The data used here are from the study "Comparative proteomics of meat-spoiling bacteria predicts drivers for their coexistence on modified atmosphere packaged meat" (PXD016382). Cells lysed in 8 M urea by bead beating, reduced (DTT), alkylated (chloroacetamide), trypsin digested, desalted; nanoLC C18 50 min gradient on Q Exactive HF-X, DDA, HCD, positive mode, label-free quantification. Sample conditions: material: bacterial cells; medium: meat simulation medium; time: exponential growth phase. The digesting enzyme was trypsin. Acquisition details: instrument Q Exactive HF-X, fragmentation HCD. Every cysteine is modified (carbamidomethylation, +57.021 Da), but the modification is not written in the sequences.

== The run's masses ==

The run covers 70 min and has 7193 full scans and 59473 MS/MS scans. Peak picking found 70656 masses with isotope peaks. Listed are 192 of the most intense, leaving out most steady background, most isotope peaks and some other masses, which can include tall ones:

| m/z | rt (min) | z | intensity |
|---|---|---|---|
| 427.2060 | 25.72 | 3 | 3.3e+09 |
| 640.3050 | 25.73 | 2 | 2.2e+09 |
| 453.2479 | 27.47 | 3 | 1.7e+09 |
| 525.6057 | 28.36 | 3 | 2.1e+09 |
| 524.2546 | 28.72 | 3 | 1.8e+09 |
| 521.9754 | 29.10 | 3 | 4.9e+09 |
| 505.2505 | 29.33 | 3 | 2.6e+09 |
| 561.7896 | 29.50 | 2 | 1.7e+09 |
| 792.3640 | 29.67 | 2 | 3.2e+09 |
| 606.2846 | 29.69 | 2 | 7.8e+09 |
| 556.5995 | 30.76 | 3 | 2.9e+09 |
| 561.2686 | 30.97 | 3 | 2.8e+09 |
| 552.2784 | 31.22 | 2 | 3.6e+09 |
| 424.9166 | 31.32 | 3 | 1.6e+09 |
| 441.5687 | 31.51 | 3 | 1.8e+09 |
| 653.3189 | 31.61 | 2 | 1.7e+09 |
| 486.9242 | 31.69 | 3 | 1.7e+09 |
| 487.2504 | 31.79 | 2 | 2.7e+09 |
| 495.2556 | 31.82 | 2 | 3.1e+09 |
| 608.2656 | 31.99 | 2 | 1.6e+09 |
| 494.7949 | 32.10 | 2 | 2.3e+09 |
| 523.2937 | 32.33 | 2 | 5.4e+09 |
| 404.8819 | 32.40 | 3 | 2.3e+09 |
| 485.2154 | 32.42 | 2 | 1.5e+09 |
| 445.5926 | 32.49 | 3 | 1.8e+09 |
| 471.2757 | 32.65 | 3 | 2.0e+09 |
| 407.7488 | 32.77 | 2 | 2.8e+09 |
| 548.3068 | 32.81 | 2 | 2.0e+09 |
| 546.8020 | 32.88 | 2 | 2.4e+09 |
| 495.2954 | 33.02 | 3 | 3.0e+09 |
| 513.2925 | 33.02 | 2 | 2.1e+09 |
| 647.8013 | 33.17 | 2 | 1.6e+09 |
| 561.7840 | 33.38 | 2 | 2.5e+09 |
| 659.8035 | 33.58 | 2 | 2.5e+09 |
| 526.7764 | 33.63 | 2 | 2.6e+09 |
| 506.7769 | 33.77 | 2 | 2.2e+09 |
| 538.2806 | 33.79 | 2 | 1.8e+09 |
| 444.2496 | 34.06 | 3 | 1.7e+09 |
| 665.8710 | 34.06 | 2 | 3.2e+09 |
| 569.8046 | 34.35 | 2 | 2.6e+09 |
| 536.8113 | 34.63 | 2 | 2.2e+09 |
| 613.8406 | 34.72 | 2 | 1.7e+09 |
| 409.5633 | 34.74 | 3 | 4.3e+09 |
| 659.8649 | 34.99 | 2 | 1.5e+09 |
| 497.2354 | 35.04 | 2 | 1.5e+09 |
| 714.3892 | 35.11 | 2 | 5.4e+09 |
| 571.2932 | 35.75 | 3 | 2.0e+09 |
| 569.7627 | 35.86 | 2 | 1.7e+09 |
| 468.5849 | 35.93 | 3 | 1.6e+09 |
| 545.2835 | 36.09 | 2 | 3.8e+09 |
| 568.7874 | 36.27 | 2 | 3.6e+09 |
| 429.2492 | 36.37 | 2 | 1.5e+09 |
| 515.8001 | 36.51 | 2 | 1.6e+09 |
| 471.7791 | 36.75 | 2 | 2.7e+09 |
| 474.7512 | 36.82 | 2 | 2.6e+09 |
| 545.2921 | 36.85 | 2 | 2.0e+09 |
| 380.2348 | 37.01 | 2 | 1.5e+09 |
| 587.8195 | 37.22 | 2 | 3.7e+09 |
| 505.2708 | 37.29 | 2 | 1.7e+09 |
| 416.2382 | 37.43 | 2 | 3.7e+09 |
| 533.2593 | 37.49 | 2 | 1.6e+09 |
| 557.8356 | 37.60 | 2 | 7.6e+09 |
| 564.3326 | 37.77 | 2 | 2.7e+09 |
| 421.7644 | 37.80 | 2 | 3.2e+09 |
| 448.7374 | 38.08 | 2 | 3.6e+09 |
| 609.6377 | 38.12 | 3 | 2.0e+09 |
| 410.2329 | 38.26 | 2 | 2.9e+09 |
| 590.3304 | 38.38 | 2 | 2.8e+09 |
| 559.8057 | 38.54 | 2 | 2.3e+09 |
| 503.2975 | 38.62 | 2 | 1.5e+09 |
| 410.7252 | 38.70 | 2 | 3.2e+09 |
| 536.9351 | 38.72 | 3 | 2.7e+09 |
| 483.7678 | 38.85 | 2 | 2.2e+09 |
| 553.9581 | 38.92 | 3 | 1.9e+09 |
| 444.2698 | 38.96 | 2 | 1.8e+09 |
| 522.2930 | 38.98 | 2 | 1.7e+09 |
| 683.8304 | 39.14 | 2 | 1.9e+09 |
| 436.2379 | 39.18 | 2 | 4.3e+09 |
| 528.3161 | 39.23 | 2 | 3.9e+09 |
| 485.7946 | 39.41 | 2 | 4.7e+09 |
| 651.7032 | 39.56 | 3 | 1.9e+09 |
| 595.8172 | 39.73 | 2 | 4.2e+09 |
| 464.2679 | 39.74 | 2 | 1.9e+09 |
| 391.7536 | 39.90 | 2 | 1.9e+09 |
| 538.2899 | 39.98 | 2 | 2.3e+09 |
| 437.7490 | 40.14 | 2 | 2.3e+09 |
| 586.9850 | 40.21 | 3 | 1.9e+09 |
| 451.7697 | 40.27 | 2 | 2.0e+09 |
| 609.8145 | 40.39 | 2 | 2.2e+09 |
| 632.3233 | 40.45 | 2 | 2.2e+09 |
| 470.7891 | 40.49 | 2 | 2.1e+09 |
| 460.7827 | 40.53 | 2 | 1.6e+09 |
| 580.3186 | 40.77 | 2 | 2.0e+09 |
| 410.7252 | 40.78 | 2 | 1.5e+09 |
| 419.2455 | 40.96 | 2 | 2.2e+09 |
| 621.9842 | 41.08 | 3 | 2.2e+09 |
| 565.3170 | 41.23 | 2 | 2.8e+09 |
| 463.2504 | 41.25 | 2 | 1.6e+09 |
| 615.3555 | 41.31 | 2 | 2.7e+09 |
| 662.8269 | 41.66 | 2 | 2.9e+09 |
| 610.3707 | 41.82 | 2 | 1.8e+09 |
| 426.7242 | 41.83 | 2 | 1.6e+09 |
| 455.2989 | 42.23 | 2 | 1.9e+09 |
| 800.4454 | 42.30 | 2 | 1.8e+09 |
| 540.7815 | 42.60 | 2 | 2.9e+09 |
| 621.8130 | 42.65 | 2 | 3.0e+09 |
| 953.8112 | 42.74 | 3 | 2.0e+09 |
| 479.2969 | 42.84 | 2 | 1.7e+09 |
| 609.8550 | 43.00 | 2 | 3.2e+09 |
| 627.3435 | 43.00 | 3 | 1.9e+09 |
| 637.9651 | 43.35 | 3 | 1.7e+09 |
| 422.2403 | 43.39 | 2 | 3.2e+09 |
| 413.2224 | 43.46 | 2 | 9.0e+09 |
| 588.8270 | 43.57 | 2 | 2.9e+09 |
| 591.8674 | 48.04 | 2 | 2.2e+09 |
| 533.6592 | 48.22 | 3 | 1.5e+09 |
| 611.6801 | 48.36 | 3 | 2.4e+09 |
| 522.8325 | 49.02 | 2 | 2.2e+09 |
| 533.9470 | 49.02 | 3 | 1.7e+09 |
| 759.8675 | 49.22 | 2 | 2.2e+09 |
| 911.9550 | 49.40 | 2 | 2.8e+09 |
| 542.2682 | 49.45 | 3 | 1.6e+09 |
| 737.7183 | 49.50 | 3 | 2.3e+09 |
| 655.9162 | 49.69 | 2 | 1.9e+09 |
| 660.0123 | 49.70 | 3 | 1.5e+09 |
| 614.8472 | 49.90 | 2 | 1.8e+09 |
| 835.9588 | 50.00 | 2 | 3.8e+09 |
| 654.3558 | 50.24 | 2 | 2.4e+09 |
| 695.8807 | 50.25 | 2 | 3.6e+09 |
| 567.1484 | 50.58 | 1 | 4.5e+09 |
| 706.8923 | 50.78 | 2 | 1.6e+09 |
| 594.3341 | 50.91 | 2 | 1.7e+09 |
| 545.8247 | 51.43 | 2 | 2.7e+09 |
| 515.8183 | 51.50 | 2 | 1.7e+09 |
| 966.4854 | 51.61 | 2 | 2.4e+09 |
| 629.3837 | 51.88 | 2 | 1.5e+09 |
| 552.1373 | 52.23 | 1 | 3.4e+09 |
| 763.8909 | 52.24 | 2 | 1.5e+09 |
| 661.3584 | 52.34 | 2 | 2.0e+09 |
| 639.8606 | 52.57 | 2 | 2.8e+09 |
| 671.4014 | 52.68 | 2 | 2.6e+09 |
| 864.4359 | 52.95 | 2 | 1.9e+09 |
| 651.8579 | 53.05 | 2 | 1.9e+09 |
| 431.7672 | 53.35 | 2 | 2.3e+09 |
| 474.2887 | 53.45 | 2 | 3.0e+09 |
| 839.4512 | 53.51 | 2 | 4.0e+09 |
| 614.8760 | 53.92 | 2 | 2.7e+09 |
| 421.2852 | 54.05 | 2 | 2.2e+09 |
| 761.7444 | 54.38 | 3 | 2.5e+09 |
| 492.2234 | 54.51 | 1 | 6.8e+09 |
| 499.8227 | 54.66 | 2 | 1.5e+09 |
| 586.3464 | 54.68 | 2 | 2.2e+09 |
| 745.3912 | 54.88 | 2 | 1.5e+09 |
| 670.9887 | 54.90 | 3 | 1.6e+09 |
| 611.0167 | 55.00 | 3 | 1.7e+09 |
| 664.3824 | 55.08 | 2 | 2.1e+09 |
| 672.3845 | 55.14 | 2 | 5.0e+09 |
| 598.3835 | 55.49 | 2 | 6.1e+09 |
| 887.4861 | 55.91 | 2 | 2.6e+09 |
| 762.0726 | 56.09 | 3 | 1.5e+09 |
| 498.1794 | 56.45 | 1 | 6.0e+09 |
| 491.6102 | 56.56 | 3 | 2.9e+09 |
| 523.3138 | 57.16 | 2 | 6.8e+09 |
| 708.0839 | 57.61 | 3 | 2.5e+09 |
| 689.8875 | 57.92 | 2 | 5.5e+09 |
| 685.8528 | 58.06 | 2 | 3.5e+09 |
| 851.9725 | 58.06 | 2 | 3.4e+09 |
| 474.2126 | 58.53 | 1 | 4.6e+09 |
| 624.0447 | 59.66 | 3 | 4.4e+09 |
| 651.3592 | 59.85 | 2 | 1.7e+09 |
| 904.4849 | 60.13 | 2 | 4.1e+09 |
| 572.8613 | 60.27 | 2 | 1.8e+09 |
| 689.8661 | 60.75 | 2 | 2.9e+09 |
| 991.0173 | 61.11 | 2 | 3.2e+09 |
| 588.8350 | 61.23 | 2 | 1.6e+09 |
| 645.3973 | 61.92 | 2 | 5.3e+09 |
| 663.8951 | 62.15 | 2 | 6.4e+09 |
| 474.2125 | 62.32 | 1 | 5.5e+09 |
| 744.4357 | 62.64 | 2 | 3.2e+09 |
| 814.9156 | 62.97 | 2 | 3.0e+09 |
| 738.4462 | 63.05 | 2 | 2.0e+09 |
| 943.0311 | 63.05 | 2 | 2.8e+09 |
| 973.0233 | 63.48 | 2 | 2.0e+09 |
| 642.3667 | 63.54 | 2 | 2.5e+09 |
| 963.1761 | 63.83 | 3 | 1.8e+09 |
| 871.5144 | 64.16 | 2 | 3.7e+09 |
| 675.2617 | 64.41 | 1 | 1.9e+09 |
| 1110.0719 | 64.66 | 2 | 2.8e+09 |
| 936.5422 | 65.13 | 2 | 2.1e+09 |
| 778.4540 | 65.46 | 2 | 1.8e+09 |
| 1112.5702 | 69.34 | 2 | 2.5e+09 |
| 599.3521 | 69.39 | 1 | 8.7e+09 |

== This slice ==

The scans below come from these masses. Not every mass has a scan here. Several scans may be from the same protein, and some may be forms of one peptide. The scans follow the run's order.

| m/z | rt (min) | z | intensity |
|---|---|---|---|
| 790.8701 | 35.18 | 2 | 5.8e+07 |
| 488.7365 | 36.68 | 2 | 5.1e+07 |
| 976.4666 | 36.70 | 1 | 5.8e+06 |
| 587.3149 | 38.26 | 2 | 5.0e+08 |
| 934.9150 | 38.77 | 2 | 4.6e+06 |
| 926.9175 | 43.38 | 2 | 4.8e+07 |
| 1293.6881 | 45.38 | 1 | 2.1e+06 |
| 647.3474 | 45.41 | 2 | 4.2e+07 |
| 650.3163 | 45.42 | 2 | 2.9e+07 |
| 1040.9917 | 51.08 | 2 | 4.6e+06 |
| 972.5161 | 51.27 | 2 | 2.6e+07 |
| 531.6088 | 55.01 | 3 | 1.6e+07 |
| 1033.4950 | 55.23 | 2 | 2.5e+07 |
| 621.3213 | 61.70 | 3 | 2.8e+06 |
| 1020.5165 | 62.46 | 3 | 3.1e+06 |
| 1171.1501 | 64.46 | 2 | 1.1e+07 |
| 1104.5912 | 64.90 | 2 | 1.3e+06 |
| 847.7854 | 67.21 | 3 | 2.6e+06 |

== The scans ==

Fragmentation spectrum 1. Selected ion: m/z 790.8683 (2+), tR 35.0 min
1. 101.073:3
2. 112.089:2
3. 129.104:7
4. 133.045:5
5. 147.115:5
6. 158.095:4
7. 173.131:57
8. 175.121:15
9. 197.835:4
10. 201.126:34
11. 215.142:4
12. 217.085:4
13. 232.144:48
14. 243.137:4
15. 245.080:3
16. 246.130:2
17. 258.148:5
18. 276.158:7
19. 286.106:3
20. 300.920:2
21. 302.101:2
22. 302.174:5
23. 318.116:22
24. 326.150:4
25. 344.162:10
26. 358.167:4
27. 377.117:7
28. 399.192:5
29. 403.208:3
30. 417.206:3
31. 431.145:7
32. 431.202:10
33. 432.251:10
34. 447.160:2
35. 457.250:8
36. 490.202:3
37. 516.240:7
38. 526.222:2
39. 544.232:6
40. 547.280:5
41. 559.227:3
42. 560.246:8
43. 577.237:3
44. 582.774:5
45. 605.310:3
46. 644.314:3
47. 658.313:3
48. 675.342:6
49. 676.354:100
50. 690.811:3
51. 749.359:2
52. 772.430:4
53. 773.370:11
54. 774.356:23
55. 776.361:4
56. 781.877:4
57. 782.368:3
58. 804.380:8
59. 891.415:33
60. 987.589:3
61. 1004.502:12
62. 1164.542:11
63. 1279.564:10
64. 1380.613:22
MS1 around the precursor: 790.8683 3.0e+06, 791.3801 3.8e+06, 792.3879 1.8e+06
Identified fragments: 147.115 y1+ +K, 276.158 y2+ +E, 432.251 y4+ +GV, 547.280 y5+ +D, 675.342 y6+ +Q, 804.380 y7+ +E, 891.415 y8+ +S, 1004.502 y9+ +L, 1164.542 y10+ +C, 582.774 y10++, 1279.564 y11+ +D, 1380.613 y12+ +T, 690.811 y12++, 201.126 b2+ +TV, 302.174 b3+ +T, 417.206 b4+ +D, 577.237 b5+ +C, 129.104 y1-H2O+, 258.148 y2-H2O+, 658.313 y6-NH3+, 399.192 b4-H2O+, 559.227 b5-H2O+, 173.131 a2+, 217.085 int TD, 377.117 int TDC, 490.202 int TDCL, 101.073 imm(Q), 133.045 imm(C(cam))
Leading candidate: TVTDCLSEQDGVEK 99%
Source protein: Copper-binding protein (CKN69_07665, A0A7Z8G428)

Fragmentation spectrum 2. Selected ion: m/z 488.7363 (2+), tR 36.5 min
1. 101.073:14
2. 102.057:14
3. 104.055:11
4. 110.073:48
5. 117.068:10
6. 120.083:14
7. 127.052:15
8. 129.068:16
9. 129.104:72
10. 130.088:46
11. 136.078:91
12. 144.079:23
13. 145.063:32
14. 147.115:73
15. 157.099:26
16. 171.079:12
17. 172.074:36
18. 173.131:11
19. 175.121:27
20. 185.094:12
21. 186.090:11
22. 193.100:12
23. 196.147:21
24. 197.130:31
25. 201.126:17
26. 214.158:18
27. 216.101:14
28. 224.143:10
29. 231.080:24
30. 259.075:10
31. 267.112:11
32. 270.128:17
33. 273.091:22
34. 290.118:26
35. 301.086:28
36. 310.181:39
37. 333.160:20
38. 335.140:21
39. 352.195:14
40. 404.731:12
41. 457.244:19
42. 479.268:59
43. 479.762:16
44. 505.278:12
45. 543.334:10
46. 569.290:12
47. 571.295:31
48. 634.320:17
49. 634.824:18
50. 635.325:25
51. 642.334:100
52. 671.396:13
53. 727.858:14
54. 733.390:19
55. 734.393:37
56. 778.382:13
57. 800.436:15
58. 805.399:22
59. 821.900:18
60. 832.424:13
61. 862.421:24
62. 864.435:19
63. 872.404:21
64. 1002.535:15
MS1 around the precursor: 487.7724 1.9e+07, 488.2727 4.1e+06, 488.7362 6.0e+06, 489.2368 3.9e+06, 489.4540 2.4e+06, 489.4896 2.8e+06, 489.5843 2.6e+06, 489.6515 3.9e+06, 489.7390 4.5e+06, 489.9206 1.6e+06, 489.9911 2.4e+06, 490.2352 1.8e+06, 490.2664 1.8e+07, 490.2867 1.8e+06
Identified fragments: 147.115 y1+ +K, 310.181 y2+ +Y, 571.295 y4+ +NF, 642.334 y5+ +A, 805.399 y6+ +Y, 862.421 y7+ +G, 172.074 b2+ +NG, 335.140 b3+ +Y, 129.104 y1-H2O+, 130.088 y1-NH3+, 144.079 a2+, 333.160 int ANF, 120.083 imm(F), 136.078 imm(Y)
Leading candidate: NGYANFYK 99%
Source protein: Actin-like protein N-terminal domain-containing protein (CKN69_04930, A0A2R8A3S3)

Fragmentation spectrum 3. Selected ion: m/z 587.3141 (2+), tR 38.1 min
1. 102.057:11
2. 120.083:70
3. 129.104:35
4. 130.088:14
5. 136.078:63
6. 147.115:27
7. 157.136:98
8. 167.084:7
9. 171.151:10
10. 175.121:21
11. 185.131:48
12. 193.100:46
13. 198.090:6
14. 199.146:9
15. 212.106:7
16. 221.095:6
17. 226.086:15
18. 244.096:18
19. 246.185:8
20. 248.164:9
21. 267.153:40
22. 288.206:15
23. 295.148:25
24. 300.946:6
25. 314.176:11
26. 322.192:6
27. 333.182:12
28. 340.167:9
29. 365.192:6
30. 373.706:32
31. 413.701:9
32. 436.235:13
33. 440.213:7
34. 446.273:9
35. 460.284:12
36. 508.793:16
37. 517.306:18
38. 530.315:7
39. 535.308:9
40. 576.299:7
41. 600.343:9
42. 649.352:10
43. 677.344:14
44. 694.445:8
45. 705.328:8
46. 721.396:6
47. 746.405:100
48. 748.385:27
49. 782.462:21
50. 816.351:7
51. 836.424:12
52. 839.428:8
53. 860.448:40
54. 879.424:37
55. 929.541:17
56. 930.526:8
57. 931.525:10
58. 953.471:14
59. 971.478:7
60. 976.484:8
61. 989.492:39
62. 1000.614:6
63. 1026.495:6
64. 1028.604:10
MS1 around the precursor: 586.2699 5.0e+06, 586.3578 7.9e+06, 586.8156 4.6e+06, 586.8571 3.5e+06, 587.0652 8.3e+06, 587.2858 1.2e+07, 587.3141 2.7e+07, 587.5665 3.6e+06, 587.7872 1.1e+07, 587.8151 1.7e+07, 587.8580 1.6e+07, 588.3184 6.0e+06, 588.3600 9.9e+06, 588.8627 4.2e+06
Identified fragments: 175.121 y1+ +R, 322.192 y2+ +F, 436.235 y3+ +N, 535.308 y4+ +V, 649.352 y5+ +N, 746.405 y6+ +P, 373.706 y6++, 860.448 y7+ +N, 989.492 y8+ +E, 185.131 b2+ +AI, 314.176 b3+ +E, 365.192 y6-NH3++, 971.478 y8-H2O+, 157.136 a2+, 212.106 int NP, 226.086 int EN-H2O, 244.096 int EN, 102.057 imm(E), 120.083 imm(F)
Leading candidate: AIENPNVNFR 99%
Source protein: Actin-like protein N-terminal domain-containing protein (CKN69_04930, A0A2R8A3S3)
Looks chimeric with: RAGKPLAPGANPSYQDGAFLGEK/4 at m/z 586.81, with 147.115 y1+, 333.182 y3+, 694.445 b7+, 721.396 y7+, 836.424 y8+

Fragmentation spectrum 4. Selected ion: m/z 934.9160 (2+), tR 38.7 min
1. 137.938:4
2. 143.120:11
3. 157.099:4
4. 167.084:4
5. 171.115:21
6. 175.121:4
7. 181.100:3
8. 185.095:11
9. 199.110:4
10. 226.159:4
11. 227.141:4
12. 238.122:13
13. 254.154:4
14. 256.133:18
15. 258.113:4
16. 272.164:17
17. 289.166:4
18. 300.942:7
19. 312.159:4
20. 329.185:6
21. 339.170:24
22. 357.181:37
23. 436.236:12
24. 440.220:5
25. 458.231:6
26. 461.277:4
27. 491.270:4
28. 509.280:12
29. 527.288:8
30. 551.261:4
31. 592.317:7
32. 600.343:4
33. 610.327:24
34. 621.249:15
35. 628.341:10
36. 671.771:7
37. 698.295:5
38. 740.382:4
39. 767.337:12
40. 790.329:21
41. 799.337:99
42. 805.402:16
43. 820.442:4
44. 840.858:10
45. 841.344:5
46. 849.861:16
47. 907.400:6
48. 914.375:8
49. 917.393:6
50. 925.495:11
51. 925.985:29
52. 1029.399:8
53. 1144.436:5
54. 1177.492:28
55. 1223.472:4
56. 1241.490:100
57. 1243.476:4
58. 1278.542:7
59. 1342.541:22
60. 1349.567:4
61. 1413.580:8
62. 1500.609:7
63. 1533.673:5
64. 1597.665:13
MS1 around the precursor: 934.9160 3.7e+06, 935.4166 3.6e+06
Identified fragments: 175.121 y1+ +R, 289.166 y2+ +N, 436.236 y3+ +F, 551.261 y4+ +D, 698.295 y5+ +M[Oxidation], 914.375 y7+ +DT, 1029.399 y8+ +D, 1144.436 y9+ +D, 1241.490 y10+ +P, 621.249 y10++, 1342.541 y11+ +T, 671.771 y11++, 1413.580 y12+ +A, 1500.609 y13+ +S, 1597.665 y14+ +P, 849.861 y15++ +T, 171.115 b2+ +GL, 272.164 b3+ +T, 527.288 b6+ +PSA, 628.341 b7+ +T, 1177.492 y10-CH4SO+, 1223.472 y10-H2O+, 1278.542 y11-CH4SO+, 1533.673 y14-CH4SO+, 790.329 y14-H2O++, 840.858 y15-H2O++, 841.344 y15-NH3++, 254.154 b3-H2O+, 509.280 b6-H2O+, 610.327 b7-H2O+, 143.120 a2+, 600.343 a7+, 157.099 int PS-CO, 167.084 int PS-H2O, 181.100 int TP-H2O, 185.095 int PS, 199.110 int TP, 238.122 int PSA-H2O, 256.133 int PSA, 357.181 int TPSA
Leading candidate: GLTPSATPDDDTM[Oxidation]DFNR 99%
Source protein: Actin-like protein N-terminal domain-containing protein (CKN69_04930, A0A2R8A3S3)

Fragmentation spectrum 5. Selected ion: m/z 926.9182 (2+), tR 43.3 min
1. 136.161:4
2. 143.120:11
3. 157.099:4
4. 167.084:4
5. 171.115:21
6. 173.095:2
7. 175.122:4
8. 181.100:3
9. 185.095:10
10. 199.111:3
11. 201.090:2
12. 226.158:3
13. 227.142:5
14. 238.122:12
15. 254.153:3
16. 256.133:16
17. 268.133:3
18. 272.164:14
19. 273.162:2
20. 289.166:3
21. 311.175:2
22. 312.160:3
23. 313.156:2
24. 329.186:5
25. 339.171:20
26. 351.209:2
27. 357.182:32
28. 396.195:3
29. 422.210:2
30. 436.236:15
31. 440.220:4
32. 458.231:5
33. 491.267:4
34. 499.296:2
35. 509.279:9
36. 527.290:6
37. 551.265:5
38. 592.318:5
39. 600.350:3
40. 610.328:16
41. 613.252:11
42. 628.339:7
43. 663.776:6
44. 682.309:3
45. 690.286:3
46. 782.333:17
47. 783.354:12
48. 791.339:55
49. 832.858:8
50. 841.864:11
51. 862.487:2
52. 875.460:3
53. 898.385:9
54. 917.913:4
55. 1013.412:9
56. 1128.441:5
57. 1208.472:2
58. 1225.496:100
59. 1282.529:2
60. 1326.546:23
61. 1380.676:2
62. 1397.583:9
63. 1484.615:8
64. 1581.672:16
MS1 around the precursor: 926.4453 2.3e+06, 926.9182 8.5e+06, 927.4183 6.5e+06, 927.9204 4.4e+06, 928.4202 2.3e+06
Compared with scan 4, this peptide measures about 16.00 Da lighter. The peaks in common include scan 4's b2+, b3+, b6+, b7+, y1+, y2+, y3+ and y4+. Shifted by that mass: that scan's y5+ to 682.309, y7+ to 898.385, y8+ to 1013.412, y9+ to 1128.441, y10+ to 1225.496.
Identified fragments: 175.122 y1+ +R, 289.166 y2+ +N, 436.236 y3+ +F, 551.265 y4+ +D, 682.309 y5+ +M, 783.354 y6+ +T, 898.385 y7+ +D, 1013.412 y8+ +D, 1128.441 y9+ +D, 1225.496 y10+ +P, 613.252 y10++, 1326.546 y11+ +T, 663.776 y11++, 1397.583 y12+ +A, 1484.615 y13+ +S, 1581.672 y14+ +P, 791.339 y14++, 841.864 y15++ +T, 171.115 b2+ +GL, 272.164 b3+ +T, 527.290 b6+ +PSA, 628.339 b7+ +T, 1208.472 y10-NH3+, 690.286 y12-H2O++, 782.333 y14-H2O++, 832.858 y15-H2O++, 254.153 b3-H2O+, 351.209 b4-H2O+, 509.279 b6-H2O+, 610.328 b7-H2O+, 143.120 a2+, 499.296 a6+, 917.913 precursor-H2O++, 157.099 int PS-CO, 167.084 int PS-H2O, 173.095 int AT, 181.100 int TP-H2O, 185.095 int PS, 199.111 int TP, 238.122 int PSA-H2O, 256.133 int PSA, 357.182 int TPSA
Leading candidate: GLTPSATPDDDTMDFNR 99%
Source protein: Actin-like protein N-terminal domain-containing protein (CKN69_04930, A0A2R8A3S3)

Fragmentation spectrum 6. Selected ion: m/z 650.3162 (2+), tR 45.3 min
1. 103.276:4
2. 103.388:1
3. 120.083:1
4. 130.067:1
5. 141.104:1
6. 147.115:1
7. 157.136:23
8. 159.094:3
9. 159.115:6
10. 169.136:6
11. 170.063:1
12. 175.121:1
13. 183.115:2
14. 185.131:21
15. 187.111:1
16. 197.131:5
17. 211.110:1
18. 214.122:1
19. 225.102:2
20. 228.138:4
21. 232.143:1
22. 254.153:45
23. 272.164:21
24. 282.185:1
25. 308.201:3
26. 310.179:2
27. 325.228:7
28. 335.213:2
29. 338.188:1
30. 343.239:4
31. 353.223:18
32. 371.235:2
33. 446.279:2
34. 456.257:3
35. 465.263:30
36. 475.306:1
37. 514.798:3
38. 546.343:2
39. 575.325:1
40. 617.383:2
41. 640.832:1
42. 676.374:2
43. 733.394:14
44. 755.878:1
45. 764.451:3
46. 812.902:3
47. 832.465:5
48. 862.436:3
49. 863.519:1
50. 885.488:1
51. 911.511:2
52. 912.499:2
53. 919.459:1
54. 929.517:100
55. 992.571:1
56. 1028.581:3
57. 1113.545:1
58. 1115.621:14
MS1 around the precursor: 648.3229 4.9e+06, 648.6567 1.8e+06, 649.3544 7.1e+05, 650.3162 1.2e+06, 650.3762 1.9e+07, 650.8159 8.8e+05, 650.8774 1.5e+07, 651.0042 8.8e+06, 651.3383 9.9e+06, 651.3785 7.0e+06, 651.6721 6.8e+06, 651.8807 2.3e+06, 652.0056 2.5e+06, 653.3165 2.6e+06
Identified fragments: 147.115 y1+ +K, 1113.545 y9+, 343.239 y3-H2O+, 159.094 imm(W)
Leading candidate: WDNCLSYTIK 60%
Source protein: Actin-like protein N-terminal domain-containing protein (CKN69_04930, A0A2R8A3S3), if the peptide is right

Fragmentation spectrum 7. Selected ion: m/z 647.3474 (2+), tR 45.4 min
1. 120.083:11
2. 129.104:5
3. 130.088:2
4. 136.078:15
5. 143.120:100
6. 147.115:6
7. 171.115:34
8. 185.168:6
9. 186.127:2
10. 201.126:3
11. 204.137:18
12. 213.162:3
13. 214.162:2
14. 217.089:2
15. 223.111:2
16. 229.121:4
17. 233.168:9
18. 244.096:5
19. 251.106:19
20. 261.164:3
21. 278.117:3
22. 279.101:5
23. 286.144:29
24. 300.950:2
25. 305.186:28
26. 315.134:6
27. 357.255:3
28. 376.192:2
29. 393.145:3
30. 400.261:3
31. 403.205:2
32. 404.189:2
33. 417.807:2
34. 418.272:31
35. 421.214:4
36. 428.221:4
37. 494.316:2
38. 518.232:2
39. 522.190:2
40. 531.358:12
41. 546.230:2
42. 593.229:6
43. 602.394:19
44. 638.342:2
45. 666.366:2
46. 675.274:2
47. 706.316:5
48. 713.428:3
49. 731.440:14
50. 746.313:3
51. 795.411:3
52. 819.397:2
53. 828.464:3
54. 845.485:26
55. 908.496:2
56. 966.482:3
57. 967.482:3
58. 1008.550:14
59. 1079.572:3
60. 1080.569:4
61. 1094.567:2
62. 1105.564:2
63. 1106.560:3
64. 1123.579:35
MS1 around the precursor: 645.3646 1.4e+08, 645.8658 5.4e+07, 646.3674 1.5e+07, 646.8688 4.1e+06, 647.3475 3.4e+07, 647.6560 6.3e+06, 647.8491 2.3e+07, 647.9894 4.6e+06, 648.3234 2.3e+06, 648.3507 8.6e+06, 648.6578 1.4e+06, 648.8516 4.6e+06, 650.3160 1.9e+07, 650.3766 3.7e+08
Identified fragments: 147.115 y1+ +K, 204.137 y2+ +G, 305.186 y3+ +T, 418.272 y4+ +L, 531.358 y5+ +I, 602.394 y6+ +A, 731.440 y7+ +E, 845.485 y8+ +N, 1008.550 y9+ +Y, 1123.579 y10+ +D, 171.115 b2+ +GI, 286.144 b3+ +D, 129.104 y1-H2O+, 130.088 y1-NH3+, 186.127 y2-H2O+, 400.261 y4-H2O+, 713.428 y7-H2O+, 828.464 y8-NH3+, 1105.564 y10-H2O+, 1106.560 y10-NH3+, 546.230 b5-NH3+, 675.274 b6-NH3+, 746.313 b7-NH3+, 143.120 a2+, 638.342 precursor-H2O++, 201.126 int ID-CO, 229.121 int ID, 244.096 int NE, 251.106 int DY-CO, 278.117 int YN, 279.101 int DY, 315.134 int NEA, 393.145 int DYN, 428.221 int NEAI, 522.190 int DYNE, 136.078 imm(Y)
Leading candidate: GIDYNEAILTGK 99%
Source protein: Actin-like protein N-terminal domain-containing protein (CKN69_04930, A0A2R8A3S3)
Looks chimeric with: FIDLNEDGEIEGDHPIK/3 at m/z 647.65, with 261.164 b2+, 357.255 y3+, 376.192 b3+, 494.316 y4+, 666.366 y6+, 795.411 y7+, 908.496 y8+, 1094.567 y10+

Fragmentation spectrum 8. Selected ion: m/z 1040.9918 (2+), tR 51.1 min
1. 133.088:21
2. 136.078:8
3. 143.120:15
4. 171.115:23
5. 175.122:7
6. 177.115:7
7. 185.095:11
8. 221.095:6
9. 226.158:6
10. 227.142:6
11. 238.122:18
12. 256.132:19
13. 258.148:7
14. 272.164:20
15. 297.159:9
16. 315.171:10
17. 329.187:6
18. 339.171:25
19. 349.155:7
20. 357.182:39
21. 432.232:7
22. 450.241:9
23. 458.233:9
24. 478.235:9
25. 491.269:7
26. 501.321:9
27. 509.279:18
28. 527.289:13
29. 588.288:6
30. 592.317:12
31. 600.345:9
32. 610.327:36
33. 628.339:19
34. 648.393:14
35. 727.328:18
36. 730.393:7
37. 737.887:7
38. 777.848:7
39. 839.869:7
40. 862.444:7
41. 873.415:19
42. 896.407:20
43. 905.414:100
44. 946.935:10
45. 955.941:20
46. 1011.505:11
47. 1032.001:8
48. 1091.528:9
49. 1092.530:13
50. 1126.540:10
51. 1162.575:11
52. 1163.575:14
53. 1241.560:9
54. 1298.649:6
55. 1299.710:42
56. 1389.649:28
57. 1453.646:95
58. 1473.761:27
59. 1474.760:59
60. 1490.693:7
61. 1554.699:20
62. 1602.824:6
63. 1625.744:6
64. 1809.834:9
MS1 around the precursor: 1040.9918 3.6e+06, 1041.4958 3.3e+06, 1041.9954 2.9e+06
Relative to scan 4, this peptide measures about 212.15 Da heavier. The peaks in common include scan 4's b2+, b3+, b6+ and b7+. Shifted by that mass: scan 4's y2+ to 501.321 (y4+ here), y3+ to 648.393 (y5+ here), y7+ to 1126.540 (y9+ here), y8+ to 1241.560 (y10+ here), y10+ to 1453.646 (y12+ here).
Identified fragments: 501.321 y4+, 648.393 y5+ +F, 1011.505 y8+ +TM[Oxidation]D, 1126.540 y9+ +D, 1241.560 y10+ +D, 1453.646 y12+ +PD, 727.328 y12++, 1554.699 y13+ +T, 777.848 y13++, 1625.744 y14+ +A, 1809.834 y16+ +PS, 905.414 y16++, 955.941 y17++ +T, 171.115 b2+ +GL, 272.164 b3+ +T, 527.289 b6+ +PSA, 628.339 b7+ +T, 1389.649 y12-CH4SO+, 1490.693 y13-CH4SO+, 873.415 y16-CH4SO++, 896.407 y16-H2O++, 946.935 y17-H2O++, 509.279 b6-H2O+, 610.327 b7-H2O+, 143.120 a2+, 600.345 a7+, 185.095 int PS, 238.122 int PSA-H2O, 256.132 int PSA, 357.182 int TPSA
Leading candidate: GLTPSATPDDDTM[Oxidation]DFNRVL 99%
Source protein: Actin-like protein N-terminal domain-containing protein (CKN69_04930, A0A2R8A3S3)

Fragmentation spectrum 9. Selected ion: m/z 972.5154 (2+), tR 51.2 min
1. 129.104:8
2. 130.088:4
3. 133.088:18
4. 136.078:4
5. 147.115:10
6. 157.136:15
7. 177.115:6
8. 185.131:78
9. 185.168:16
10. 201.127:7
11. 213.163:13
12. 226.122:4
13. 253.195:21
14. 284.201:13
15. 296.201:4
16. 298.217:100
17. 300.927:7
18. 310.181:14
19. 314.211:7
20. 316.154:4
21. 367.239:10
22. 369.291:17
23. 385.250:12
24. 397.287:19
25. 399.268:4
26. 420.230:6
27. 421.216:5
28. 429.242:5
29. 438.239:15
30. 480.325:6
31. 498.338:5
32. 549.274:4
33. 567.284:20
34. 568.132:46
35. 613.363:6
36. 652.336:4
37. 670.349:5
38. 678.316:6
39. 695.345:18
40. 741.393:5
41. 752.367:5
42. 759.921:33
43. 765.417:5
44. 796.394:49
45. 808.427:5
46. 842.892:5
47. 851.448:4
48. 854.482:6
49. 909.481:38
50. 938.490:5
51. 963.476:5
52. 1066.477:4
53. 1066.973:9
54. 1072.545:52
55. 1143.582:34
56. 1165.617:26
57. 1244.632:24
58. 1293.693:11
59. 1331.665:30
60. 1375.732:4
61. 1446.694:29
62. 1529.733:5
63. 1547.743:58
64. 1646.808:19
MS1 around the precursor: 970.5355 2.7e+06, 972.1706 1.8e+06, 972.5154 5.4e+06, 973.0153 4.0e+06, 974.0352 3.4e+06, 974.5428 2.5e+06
Identified fragments: 147.115 y1+ +K, 310.181 y2+ +Y, 438.239 y3+ +Q, 567.284 y4+ +E, 695.345 y5+ +Q, 796.394 y6+ +T, 909.481 y7+ +L, 1072.545 y8+ +Y, 1143.582 y9+ +A, 1244.632 y10+ +T, 1331.665 y11+ +S, 1446.694 y12+ +D, 1547.743 y13+ +T, 1646.808 y14+ +V, 185.131 b2+ +IA, 298.217 b3+ +I, 397.287 b4+ +V, 498.338 b5+ +T, 613.363 b6+ +D, 129.104 y1-H2O+, 130.088 y1-NH3+, 420.230 y3-H2O+, 421.216 y3-NH3+, 549.274 y4-H2O+, 678.316 y5-NH3+, 1529.733 y13-H2O+, 480.325 b5-H2O+, 157.136 a2+, 369.291 a4+, 185.168 int IV-CO, 201.127 int VT, 213.163 int IV, 284.201 int AIV, 296.201 int IVT-H2O, 314.211 int IVT, 316.154 int VTD, 385.250 int AIVT, 429.242 int IVTD, 136.078 imm(Y)
Leading candidate: IAIVTDSTAYLTQEQYK 99%
Source protein: DegV family protein (CKN69_00310, A0A2R7ZY11)

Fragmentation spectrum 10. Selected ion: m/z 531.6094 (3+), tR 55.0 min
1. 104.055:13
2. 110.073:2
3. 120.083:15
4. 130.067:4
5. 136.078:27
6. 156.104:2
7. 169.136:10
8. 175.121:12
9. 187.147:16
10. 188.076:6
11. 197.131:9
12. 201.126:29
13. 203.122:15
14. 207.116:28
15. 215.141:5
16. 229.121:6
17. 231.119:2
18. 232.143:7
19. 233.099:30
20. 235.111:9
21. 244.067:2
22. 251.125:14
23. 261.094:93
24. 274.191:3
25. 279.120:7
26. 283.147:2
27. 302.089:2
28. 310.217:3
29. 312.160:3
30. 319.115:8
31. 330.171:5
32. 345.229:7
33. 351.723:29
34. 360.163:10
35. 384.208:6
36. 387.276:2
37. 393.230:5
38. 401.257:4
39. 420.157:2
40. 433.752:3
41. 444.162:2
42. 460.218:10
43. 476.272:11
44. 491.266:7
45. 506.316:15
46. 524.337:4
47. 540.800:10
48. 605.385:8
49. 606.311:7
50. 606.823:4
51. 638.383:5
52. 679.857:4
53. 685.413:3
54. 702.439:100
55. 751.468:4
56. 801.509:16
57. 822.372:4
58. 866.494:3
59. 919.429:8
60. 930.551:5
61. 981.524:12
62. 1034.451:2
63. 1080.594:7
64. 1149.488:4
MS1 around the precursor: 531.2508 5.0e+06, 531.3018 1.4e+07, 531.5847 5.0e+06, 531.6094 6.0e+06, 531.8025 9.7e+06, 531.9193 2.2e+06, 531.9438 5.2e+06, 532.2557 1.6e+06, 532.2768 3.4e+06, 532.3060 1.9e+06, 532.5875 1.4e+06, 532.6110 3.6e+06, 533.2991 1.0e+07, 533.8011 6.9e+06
Identified fragments: 175.121 y1+ +R, 274.191 y2+ +V, 387.276 y3+ +L, 524.337 y4+ +H, 638.383 y5+ +N, 751.468 y6+ +L, 866.494 y7+ +D, 433.752 y7++, 981.524 y8+ +D, 491.266 y8++, 1080.594 y9+ +V, 540.800 y9++, 679.857 y11++ +FM, 235.111 b2+ +AY, 207.116 a2+, 104.055 imm(M), 110.073 imm(H), 120.083 imm(F), 136.078 imm(Y)
Leading candidate: AYFMVDDLNHLVR 99%
Source protein: DegV family protein (CKN69_00310, A0A2R7ZY11)
Looks chimeric with: MEVPVIFAR/2 at m/z 531.30, with 261.094 b2+, 360.163 b3+, 393.230 y3+, 506.316 y4+, 605.385 y5+, 702.439 y6+, 801.509 y7+, 930.551 y8+

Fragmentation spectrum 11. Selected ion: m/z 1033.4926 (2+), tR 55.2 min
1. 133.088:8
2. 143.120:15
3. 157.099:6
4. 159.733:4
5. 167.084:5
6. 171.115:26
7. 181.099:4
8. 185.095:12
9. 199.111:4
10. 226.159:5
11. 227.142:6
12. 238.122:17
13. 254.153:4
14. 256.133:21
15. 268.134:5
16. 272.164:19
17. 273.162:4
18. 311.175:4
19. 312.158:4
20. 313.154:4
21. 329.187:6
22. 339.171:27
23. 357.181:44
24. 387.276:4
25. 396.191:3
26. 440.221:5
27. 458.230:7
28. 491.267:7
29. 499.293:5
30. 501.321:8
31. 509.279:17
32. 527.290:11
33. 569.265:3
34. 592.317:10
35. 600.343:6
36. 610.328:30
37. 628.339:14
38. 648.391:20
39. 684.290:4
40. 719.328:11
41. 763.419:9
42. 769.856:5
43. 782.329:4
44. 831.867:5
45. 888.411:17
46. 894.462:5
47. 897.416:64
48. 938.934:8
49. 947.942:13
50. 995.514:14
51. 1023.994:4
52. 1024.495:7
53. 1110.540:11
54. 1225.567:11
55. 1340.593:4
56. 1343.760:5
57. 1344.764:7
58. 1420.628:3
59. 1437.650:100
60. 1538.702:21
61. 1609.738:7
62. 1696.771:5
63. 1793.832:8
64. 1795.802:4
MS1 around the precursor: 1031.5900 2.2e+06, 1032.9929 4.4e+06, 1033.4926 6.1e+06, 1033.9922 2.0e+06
Identified fragments: 387.276 y3+ +RVL, 501.321 y4+ +N, 648.391 y5+ +F, 763.419 y6+ +D, 894.462 y7+ +M, 995.514 y8+ +T, 1110.540 y9+ +D, 1225.567 y10+ +D, 1340.593 y11+ +D, 1437.650 y12+ +P, 719.328 y12++, 1538.702 y13+ +T, 769.856 y13++, 1609.738 y14+ +A, 1696.771 y15+ +S, 1793.832 y16+ +P, 897.416 y16++, 947.942 y17++ +T, 171.115 b2+ +GL, 272.164 b3+ +T, 527.290 b6+ +PSA, 628.339 b7+ +T, 1420.628 y12-NH3+, 888.411 y16-H2O++, 938.934 y17-H2O++, 254.153 b3-H2O+, 509.279 b6-H2O+, 610.328 b7-H2O+, 143.120 a2+, 499.293 a6+, 600.343 a7+, 1023.994 precursor-H2O++, 157.099 int PS-CO, 167.084 int PS-H2O, 181.099 int TP-H2O, 185.095 int PS, 199.111 int TP, 238.122 int PSA-H2O, 256.133 int PSA, 357.181 int TPSA, 569.265 int PSATPD, 1024.495 precursor-H2O++ M+1
Leading candidate: GLTPSATPDDDTMDFNRVL picked at isotope +1 99%
Source protein: Actin-like protein N-terminal domain-containing protein (CKN69_04930, A0A2R8A3S3)

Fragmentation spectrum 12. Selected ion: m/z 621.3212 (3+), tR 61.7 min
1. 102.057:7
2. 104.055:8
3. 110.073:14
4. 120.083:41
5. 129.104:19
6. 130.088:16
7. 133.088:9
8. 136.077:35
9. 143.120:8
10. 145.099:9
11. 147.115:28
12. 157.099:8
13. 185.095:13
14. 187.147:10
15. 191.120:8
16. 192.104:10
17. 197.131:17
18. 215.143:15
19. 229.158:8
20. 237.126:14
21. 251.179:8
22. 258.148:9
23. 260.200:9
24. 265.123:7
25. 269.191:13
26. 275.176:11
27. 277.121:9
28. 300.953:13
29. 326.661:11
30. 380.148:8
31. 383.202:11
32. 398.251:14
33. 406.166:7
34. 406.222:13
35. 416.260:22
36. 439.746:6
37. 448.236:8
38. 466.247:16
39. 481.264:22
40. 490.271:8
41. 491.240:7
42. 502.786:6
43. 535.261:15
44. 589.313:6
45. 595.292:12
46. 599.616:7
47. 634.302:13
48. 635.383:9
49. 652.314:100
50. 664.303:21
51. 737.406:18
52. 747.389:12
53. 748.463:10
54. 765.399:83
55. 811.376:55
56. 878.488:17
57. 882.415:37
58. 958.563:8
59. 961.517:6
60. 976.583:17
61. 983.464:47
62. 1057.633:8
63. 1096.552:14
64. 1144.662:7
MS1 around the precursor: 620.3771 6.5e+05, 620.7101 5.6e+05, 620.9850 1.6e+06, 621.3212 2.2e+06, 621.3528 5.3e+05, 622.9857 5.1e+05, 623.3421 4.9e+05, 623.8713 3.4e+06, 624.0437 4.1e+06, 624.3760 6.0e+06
Identified fragments: 147.115 y1+ +K, 275.176 y2+ +Q, 535.261 y4+ +EM, 664.303 y5+ +E, 811.376 y6+ +F, 882.415 y7+ +A, 983.464 y8+ +T, 1096.552 y9+ +L, 466.247 b5+, 595.292 b6+ +E, 652.314 b7+ +G, 326.661 b7++, 765.399 b8+ +I, 383.202 b8++, 878.488 b9+ +L, 439.746 b9++, 490.271 b10++ +T, 129.104 y1-H2O+, 130.088 y1-NH3+, 258.148 y2-NH3+, 448.236 b5-H2O+, 634.302 b7-H2O+, 747.389 b8-H2O+, 961.517 b10-H2O+, 481.264 b10-H2O++, 737.406 a8+, 187.147 int LT-CO, 197.131 int LT-H2O, 215.143 int LT, 277.121 int FE, 406.166 int FEE, 102.057 imm(E), 104.055 imm(M), 110.073 imm(H), 120.083 imm(F)
Leading candidate: HGATVEGILTAFEEMQK picked at isotope +1 99%
Source protein: DegV family protein (CKN69_00310, A0A2R7ZY11)

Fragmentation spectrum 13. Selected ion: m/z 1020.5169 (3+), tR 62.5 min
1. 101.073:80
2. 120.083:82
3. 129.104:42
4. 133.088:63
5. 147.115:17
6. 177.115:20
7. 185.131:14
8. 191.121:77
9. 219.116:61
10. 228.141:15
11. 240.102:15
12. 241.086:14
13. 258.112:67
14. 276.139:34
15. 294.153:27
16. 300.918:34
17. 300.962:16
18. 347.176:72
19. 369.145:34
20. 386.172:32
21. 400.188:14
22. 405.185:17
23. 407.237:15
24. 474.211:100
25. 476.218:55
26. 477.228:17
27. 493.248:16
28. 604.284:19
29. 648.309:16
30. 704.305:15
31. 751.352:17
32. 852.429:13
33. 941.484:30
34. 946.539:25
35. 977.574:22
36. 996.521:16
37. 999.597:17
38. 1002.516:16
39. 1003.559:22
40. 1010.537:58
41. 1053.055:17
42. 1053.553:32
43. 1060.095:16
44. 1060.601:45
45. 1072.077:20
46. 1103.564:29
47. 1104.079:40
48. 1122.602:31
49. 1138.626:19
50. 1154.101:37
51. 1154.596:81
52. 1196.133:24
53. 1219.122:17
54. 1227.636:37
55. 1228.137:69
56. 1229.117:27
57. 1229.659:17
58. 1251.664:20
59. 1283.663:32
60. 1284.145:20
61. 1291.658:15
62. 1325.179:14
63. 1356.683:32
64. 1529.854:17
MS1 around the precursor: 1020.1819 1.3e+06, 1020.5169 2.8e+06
Identified fragments: 147.115 y1+ +K, 294.153 y2+ +M[Oxidation], 407.237 y3+ +L, 1010.537 y8+, 1138.626 y9+ +K, 1053.055 y17++, 1103.564 y18++ +T, 1154.101 y19++ +T, 1227.636 y20++ +F, 1291.658 y21++ +Q, 219.116 b2+ +AF, 347.176 b3+ +Q, 476.218 b4+ +E, 604.284 b5+ +Q, 751.352 b6+ +F, 129.104 y1-H2O+, 946.539 y8-CH4SO+, 1219.122 y20-NH3++, 191.121 a2+, 386.172 int QEQ, 405.185 int FQE, 101.073 imm(Q), 120.083 imm(F), 1053.553 y17++ M+1, 1154.596 y19++ M+1, 1228.137 y20++ M+1
Leading candidate: AFQEQFTTNEQFTSFIKPLYTELM[Oxidation]K picked at isotope +2 90%
Source protein: Actin-like protein N-terminal domain-containing protein (CKN69_04930, A0A2R8A3S3)

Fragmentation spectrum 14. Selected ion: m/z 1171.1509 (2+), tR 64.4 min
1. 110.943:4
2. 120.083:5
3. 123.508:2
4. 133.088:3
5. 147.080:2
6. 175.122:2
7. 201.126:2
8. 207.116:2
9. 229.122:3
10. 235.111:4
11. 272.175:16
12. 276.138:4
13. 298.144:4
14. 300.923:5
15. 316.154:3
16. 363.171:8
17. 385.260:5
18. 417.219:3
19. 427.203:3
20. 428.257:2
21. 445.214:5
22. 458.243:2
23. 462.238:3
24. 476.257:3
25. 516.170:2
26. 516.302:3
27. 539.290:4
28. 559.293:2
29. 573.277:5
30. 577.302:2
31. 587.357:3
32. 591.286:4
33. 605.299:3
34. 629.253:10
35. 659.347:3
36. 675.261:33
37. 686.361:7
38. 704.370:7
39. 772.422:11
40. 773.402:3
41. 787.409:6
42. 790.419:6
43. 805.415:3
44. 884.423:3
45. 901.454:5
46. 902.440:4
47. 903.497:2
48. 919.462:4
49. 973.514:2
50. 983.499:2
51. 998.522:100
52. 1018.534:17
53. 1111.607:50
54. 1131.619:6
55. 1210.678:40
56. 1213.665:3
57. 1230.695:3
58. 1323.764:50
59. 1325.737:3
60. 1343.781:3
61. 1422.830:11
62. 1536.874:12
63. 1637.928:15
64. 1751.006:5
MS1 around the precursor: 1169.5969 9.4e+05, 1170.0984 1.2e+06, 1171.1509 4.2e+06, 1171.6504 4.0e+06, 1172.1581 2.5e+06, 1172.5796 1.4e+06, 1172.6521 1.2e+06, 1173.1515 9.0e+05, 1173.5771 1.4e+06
Identified fragments: 175.122 y1+ +R, 272.175 y2+ +P, 385.260 y3+ +L, 516.302 y4+ +M, 772.422 y7+ +GQA, 998.522 y9+ +PE, 1111.607 y10+ +L, 1210.678 y11+ +V, 1323.764 y12+ +I, 1422.830 y13+ +V, 1536.874 y14+ +N, 1637.928 y15+ +T, 1751.006 y16+ +L, 229.122 b2+ +EV, 316.154 b3+ +S, 591.286 b5+ +FQ, 704.370 b6+ +L, 805.415 b7+ +T, 919.462 b8+ +N, 1018.534 b9+ +V, 1131.619 b10+ +I, 1230.695 b11+ +V, 1343.781 b12+ +L, 298.144 b3-H2O+, 445.214 b4-H2O+, 573.277 b5-H2O+, 686.361 b6-H2O+, 787.409 b7-H2O+, 902.440 b8-NH3+, 1213.665 b11-NH3+, 201.126 a2+, 207.116 int SF-CO, 235.111 int SF, 276.138 int FQ, 363.171 int SFQ, 428.257 int LTNV, 462.238 int VSFQ, 476.257 int SFQL, 120.083 imm(F)
Leading candidate: EVSFQLTNVIVLPEGQAMLPR 99%
Source protein: Actin-like protein N-terminal domain-containing protein (CKN69_04930, A0A2R8A3S3)

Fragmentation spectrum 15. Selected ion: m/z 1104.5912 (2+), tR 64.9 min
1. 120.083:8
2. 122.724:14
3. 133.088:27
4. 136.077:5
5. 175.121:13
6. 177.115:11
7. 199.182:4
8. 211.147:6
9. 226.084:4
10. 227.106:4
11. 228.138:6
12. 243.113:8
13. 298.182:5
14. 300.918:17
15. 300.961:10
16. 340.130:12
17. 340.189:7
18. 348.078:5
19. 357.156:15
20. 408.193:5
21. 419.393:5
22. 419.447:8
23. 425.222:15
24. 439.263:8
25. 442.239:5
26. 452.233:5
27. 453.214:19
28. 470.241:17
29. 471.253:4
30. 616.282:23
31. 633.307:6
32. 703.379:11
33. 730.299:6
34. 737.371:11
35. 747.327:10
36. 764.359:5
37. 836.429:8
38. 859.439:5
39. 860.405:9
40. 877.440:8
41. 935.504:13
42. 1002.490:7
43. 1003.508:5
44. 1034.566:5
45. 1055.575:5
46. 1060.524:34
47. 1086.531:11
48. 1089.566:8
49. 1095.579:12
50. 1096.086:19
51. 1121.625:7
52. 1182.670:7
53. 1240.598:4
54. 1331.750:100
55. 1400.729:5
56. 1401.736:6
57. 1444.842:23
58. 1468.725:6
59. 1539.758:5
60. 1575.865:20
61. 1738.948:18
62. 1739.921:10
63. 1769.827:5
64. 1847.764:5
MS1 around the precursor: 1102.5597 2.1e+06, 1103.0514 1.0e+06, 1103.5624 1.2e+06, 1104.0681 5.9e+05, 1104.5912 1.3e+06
Identified fragments: 175.121 y1+ +R, 737.371 y6+, 836.429 y7+ +V, 935.504 y8+ +V, 1034.566 y9+ +V, 1121.625 y10+ +S, 1331.750 y12+ +PL, 1444.842 y13+ +L, 1575.865 y14+ +M, 1738.948 y15+ +Y, 243.113 b2+ +QN, 357.156 b3+ +N, 470.241 b4+ +I, 633.307 b5+ +Y, 764.359 b6+ +M, 877.440 b7+ +L, 226.084 b2-NH3+, 340.130 b3-NH3+, 452.233 b4-H2O+, 453.214 b4-NH3+, 616.282 b5-NH3+, 747.327 b6-NH3+, 859.439 b7-H2O+, 860.405 b7-NH3+, 1095.579 precursor-H2O++, 1096.086 precursor-NH3++, 211.147 int LP, 228.138 int NI, 298.182 int PLS, 136.077 imm(Y)
Leading candidate: QNNIYMLPLSVVVGNEVYR 99%
Source protein: DegV family protein (CKN69_00310, A0A2R7ZY11)

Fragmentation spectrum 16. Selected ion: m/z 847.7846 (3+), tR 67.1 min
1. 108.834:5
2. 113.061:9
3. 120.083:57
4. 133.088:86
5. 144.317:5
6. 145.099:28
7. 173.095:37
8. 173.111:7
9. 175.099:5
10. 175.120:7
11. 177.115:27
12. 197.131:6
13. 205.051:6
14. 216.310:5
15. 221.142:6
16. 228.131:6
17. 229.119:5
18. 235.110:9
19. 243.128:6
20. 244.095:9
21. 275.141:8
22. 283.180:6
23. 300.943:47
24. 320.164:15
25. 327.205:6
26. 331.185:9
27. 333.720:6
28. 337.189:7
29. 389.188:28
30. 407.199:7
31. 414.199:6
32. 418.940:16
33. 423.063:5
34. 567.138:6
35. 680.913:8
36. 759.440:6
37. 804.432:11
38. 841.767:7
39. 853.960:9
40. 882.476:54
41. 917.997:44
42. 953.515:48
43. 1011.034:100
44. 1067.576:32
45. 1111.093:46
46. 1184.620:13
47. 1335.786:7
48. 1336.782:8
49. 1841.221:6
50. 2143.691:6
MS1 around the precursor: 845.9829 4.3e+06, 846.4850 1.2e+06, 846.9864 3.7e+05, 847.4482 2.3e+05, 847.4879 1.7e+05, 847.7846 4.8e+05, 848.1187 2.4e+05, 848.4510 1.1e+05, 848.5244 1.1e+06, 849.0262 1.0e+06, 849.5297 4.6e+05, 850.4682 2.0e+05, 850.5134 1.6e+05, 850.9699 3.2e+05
Identified fragments: 175.120 y1+ +R, 804.432 y13++, 853.960 y14++ +V, 882.476 y15++ +G, 917.997 y16++ +A, 953.515 y17++ +A, 1011.034 y18++ +D, 1067.576 y19++ +I, 1111.093 y20++ +S, 1184.620 y21++ +F, 173.095 b2+ +TA, 320.164 b3+ +F, 407.199 b4+ +S, 389.188 b4-H2O+, 145.099 a2+, 841.767 precursor-NH3+++, 229.119 int ID, 235.110 int FS, 120.083 imm(F)
Leading candidate: TAFSIDAAGVNYLETTLEAELRR picked at isotope +1 90%
Source protein: Actin-like protein N-terminal domain-containing protein (CKN69_04930, A0A2R8A3S3)

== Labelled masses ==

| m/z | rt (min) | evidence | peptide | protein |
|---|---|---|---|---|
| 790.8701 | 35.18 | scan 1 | TVTDCLSEQDGVEK | Copper-binding protein (A0A7Z8G428) |
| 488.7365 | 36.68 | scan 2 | NGYANFYK | Actin-like protein N-terminal domain-containing protein (A0A2R8A3S3) |
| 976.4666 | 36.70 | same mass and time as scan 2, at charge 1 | NGYANFYK | Actin-like protein N-terminal domain-containing protein (A0A2R8A3S3) |
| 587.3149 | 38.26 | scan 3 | AIENPNVNFR | Actin-like protein N-terminal domain-containing protein (A0A2R8A3S3) |
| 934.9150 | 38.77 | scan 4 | GLTPSATPDDDTM[Oxidation]DFNR | Actin-like protein N-terminal domain-containing protein (A0A2R8A3S3) |
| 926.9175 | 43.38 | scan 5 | GLTPSATPDDDTMDFNR | Actin-like protein N-terminal domain-containing protein (A0A2R8A3S3) |
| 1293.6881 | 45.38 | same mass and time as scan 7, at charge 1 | GIDYNEAILTGK | Actin-like protein N-terminal domain-containing protein (A0A2R8A3S3) |
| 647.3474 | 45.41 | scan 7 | GIDYNEAILTGK | Actin-like protein N-terminal domain-containing protein (A0A2R8A3S3) |
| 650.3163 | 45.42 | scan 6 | WDNCLSYTIK (uncertain) | Actin-like protein N-terminal domain-containing protein (A0A2R8A3S3), if the peptide is right |
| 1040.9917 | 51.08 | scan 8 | GLTPSATPDDDTM[Oxidation]DFNRVL | Actin-like protein N-terminal domain-containing protein (A0A2R8A3S3) |
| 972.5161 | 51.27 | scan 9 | IAIVTDSTAYLTQEQYK | DegV family protein (A0A2R7ZY11) |
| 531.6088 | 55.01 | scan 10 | AYFMVDDLNHLVR | DegV family protein (A0A2R7ZY11) |
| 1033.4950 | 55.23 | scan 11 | GLTPSATPDDDTMDFNRVL picked at isotope +1 | Actin-like protein N-terminal domain-containing protein (A0A2R8A3S3) |
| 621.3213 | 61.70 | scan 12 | HGATVEGILTAFEEMQK picked at isotope +1 | DegV family protein (A0A2R7ZY11) |
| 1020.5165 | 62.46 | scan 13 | AFQEQFTTNEQFTSFIKPLYTELM[Oxidation]K picked at isotope +2 | Actin-like protein N-terminal domain-containing protein (A0A2R8A3S3) |
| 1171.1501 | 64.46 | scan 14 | EVSFQLTNVIVLPEGQAMLPR | Actin-like protein N-terminal domain-containing protein (A0A2R8A3S3) |
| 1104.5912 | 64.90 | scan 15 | QNNIYMLPLSVVVGNEVYR | DegV family protein (A0A2R7ZY11) |
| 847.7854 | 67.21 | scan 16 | TAFSIDAAGVNYLETTLEAELRR picked at isotope +1 | Actin-like protein N-terminal domain-containing protein (A0A2R8A3S3) |

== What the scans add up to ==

- Scans 2, 3, 4, 5, 7, 8, 11, 13, 14 and 16: 8 peptides of Actin-like protein N-terminal domain-containing protein (CKN69_04930, A0A2R8A3S3). These scans cover residues 143-163, 196-240 and 330-381 of its 381 residues. Scan 6 may belong here too.
- Scans 9, 10, 12 and 15: 4 peptides of DegV family protein (CKN69_00310, A0A2R7ZY11). These scans cover residues 3-38, 136-152 and 156-168 of its 287 residues.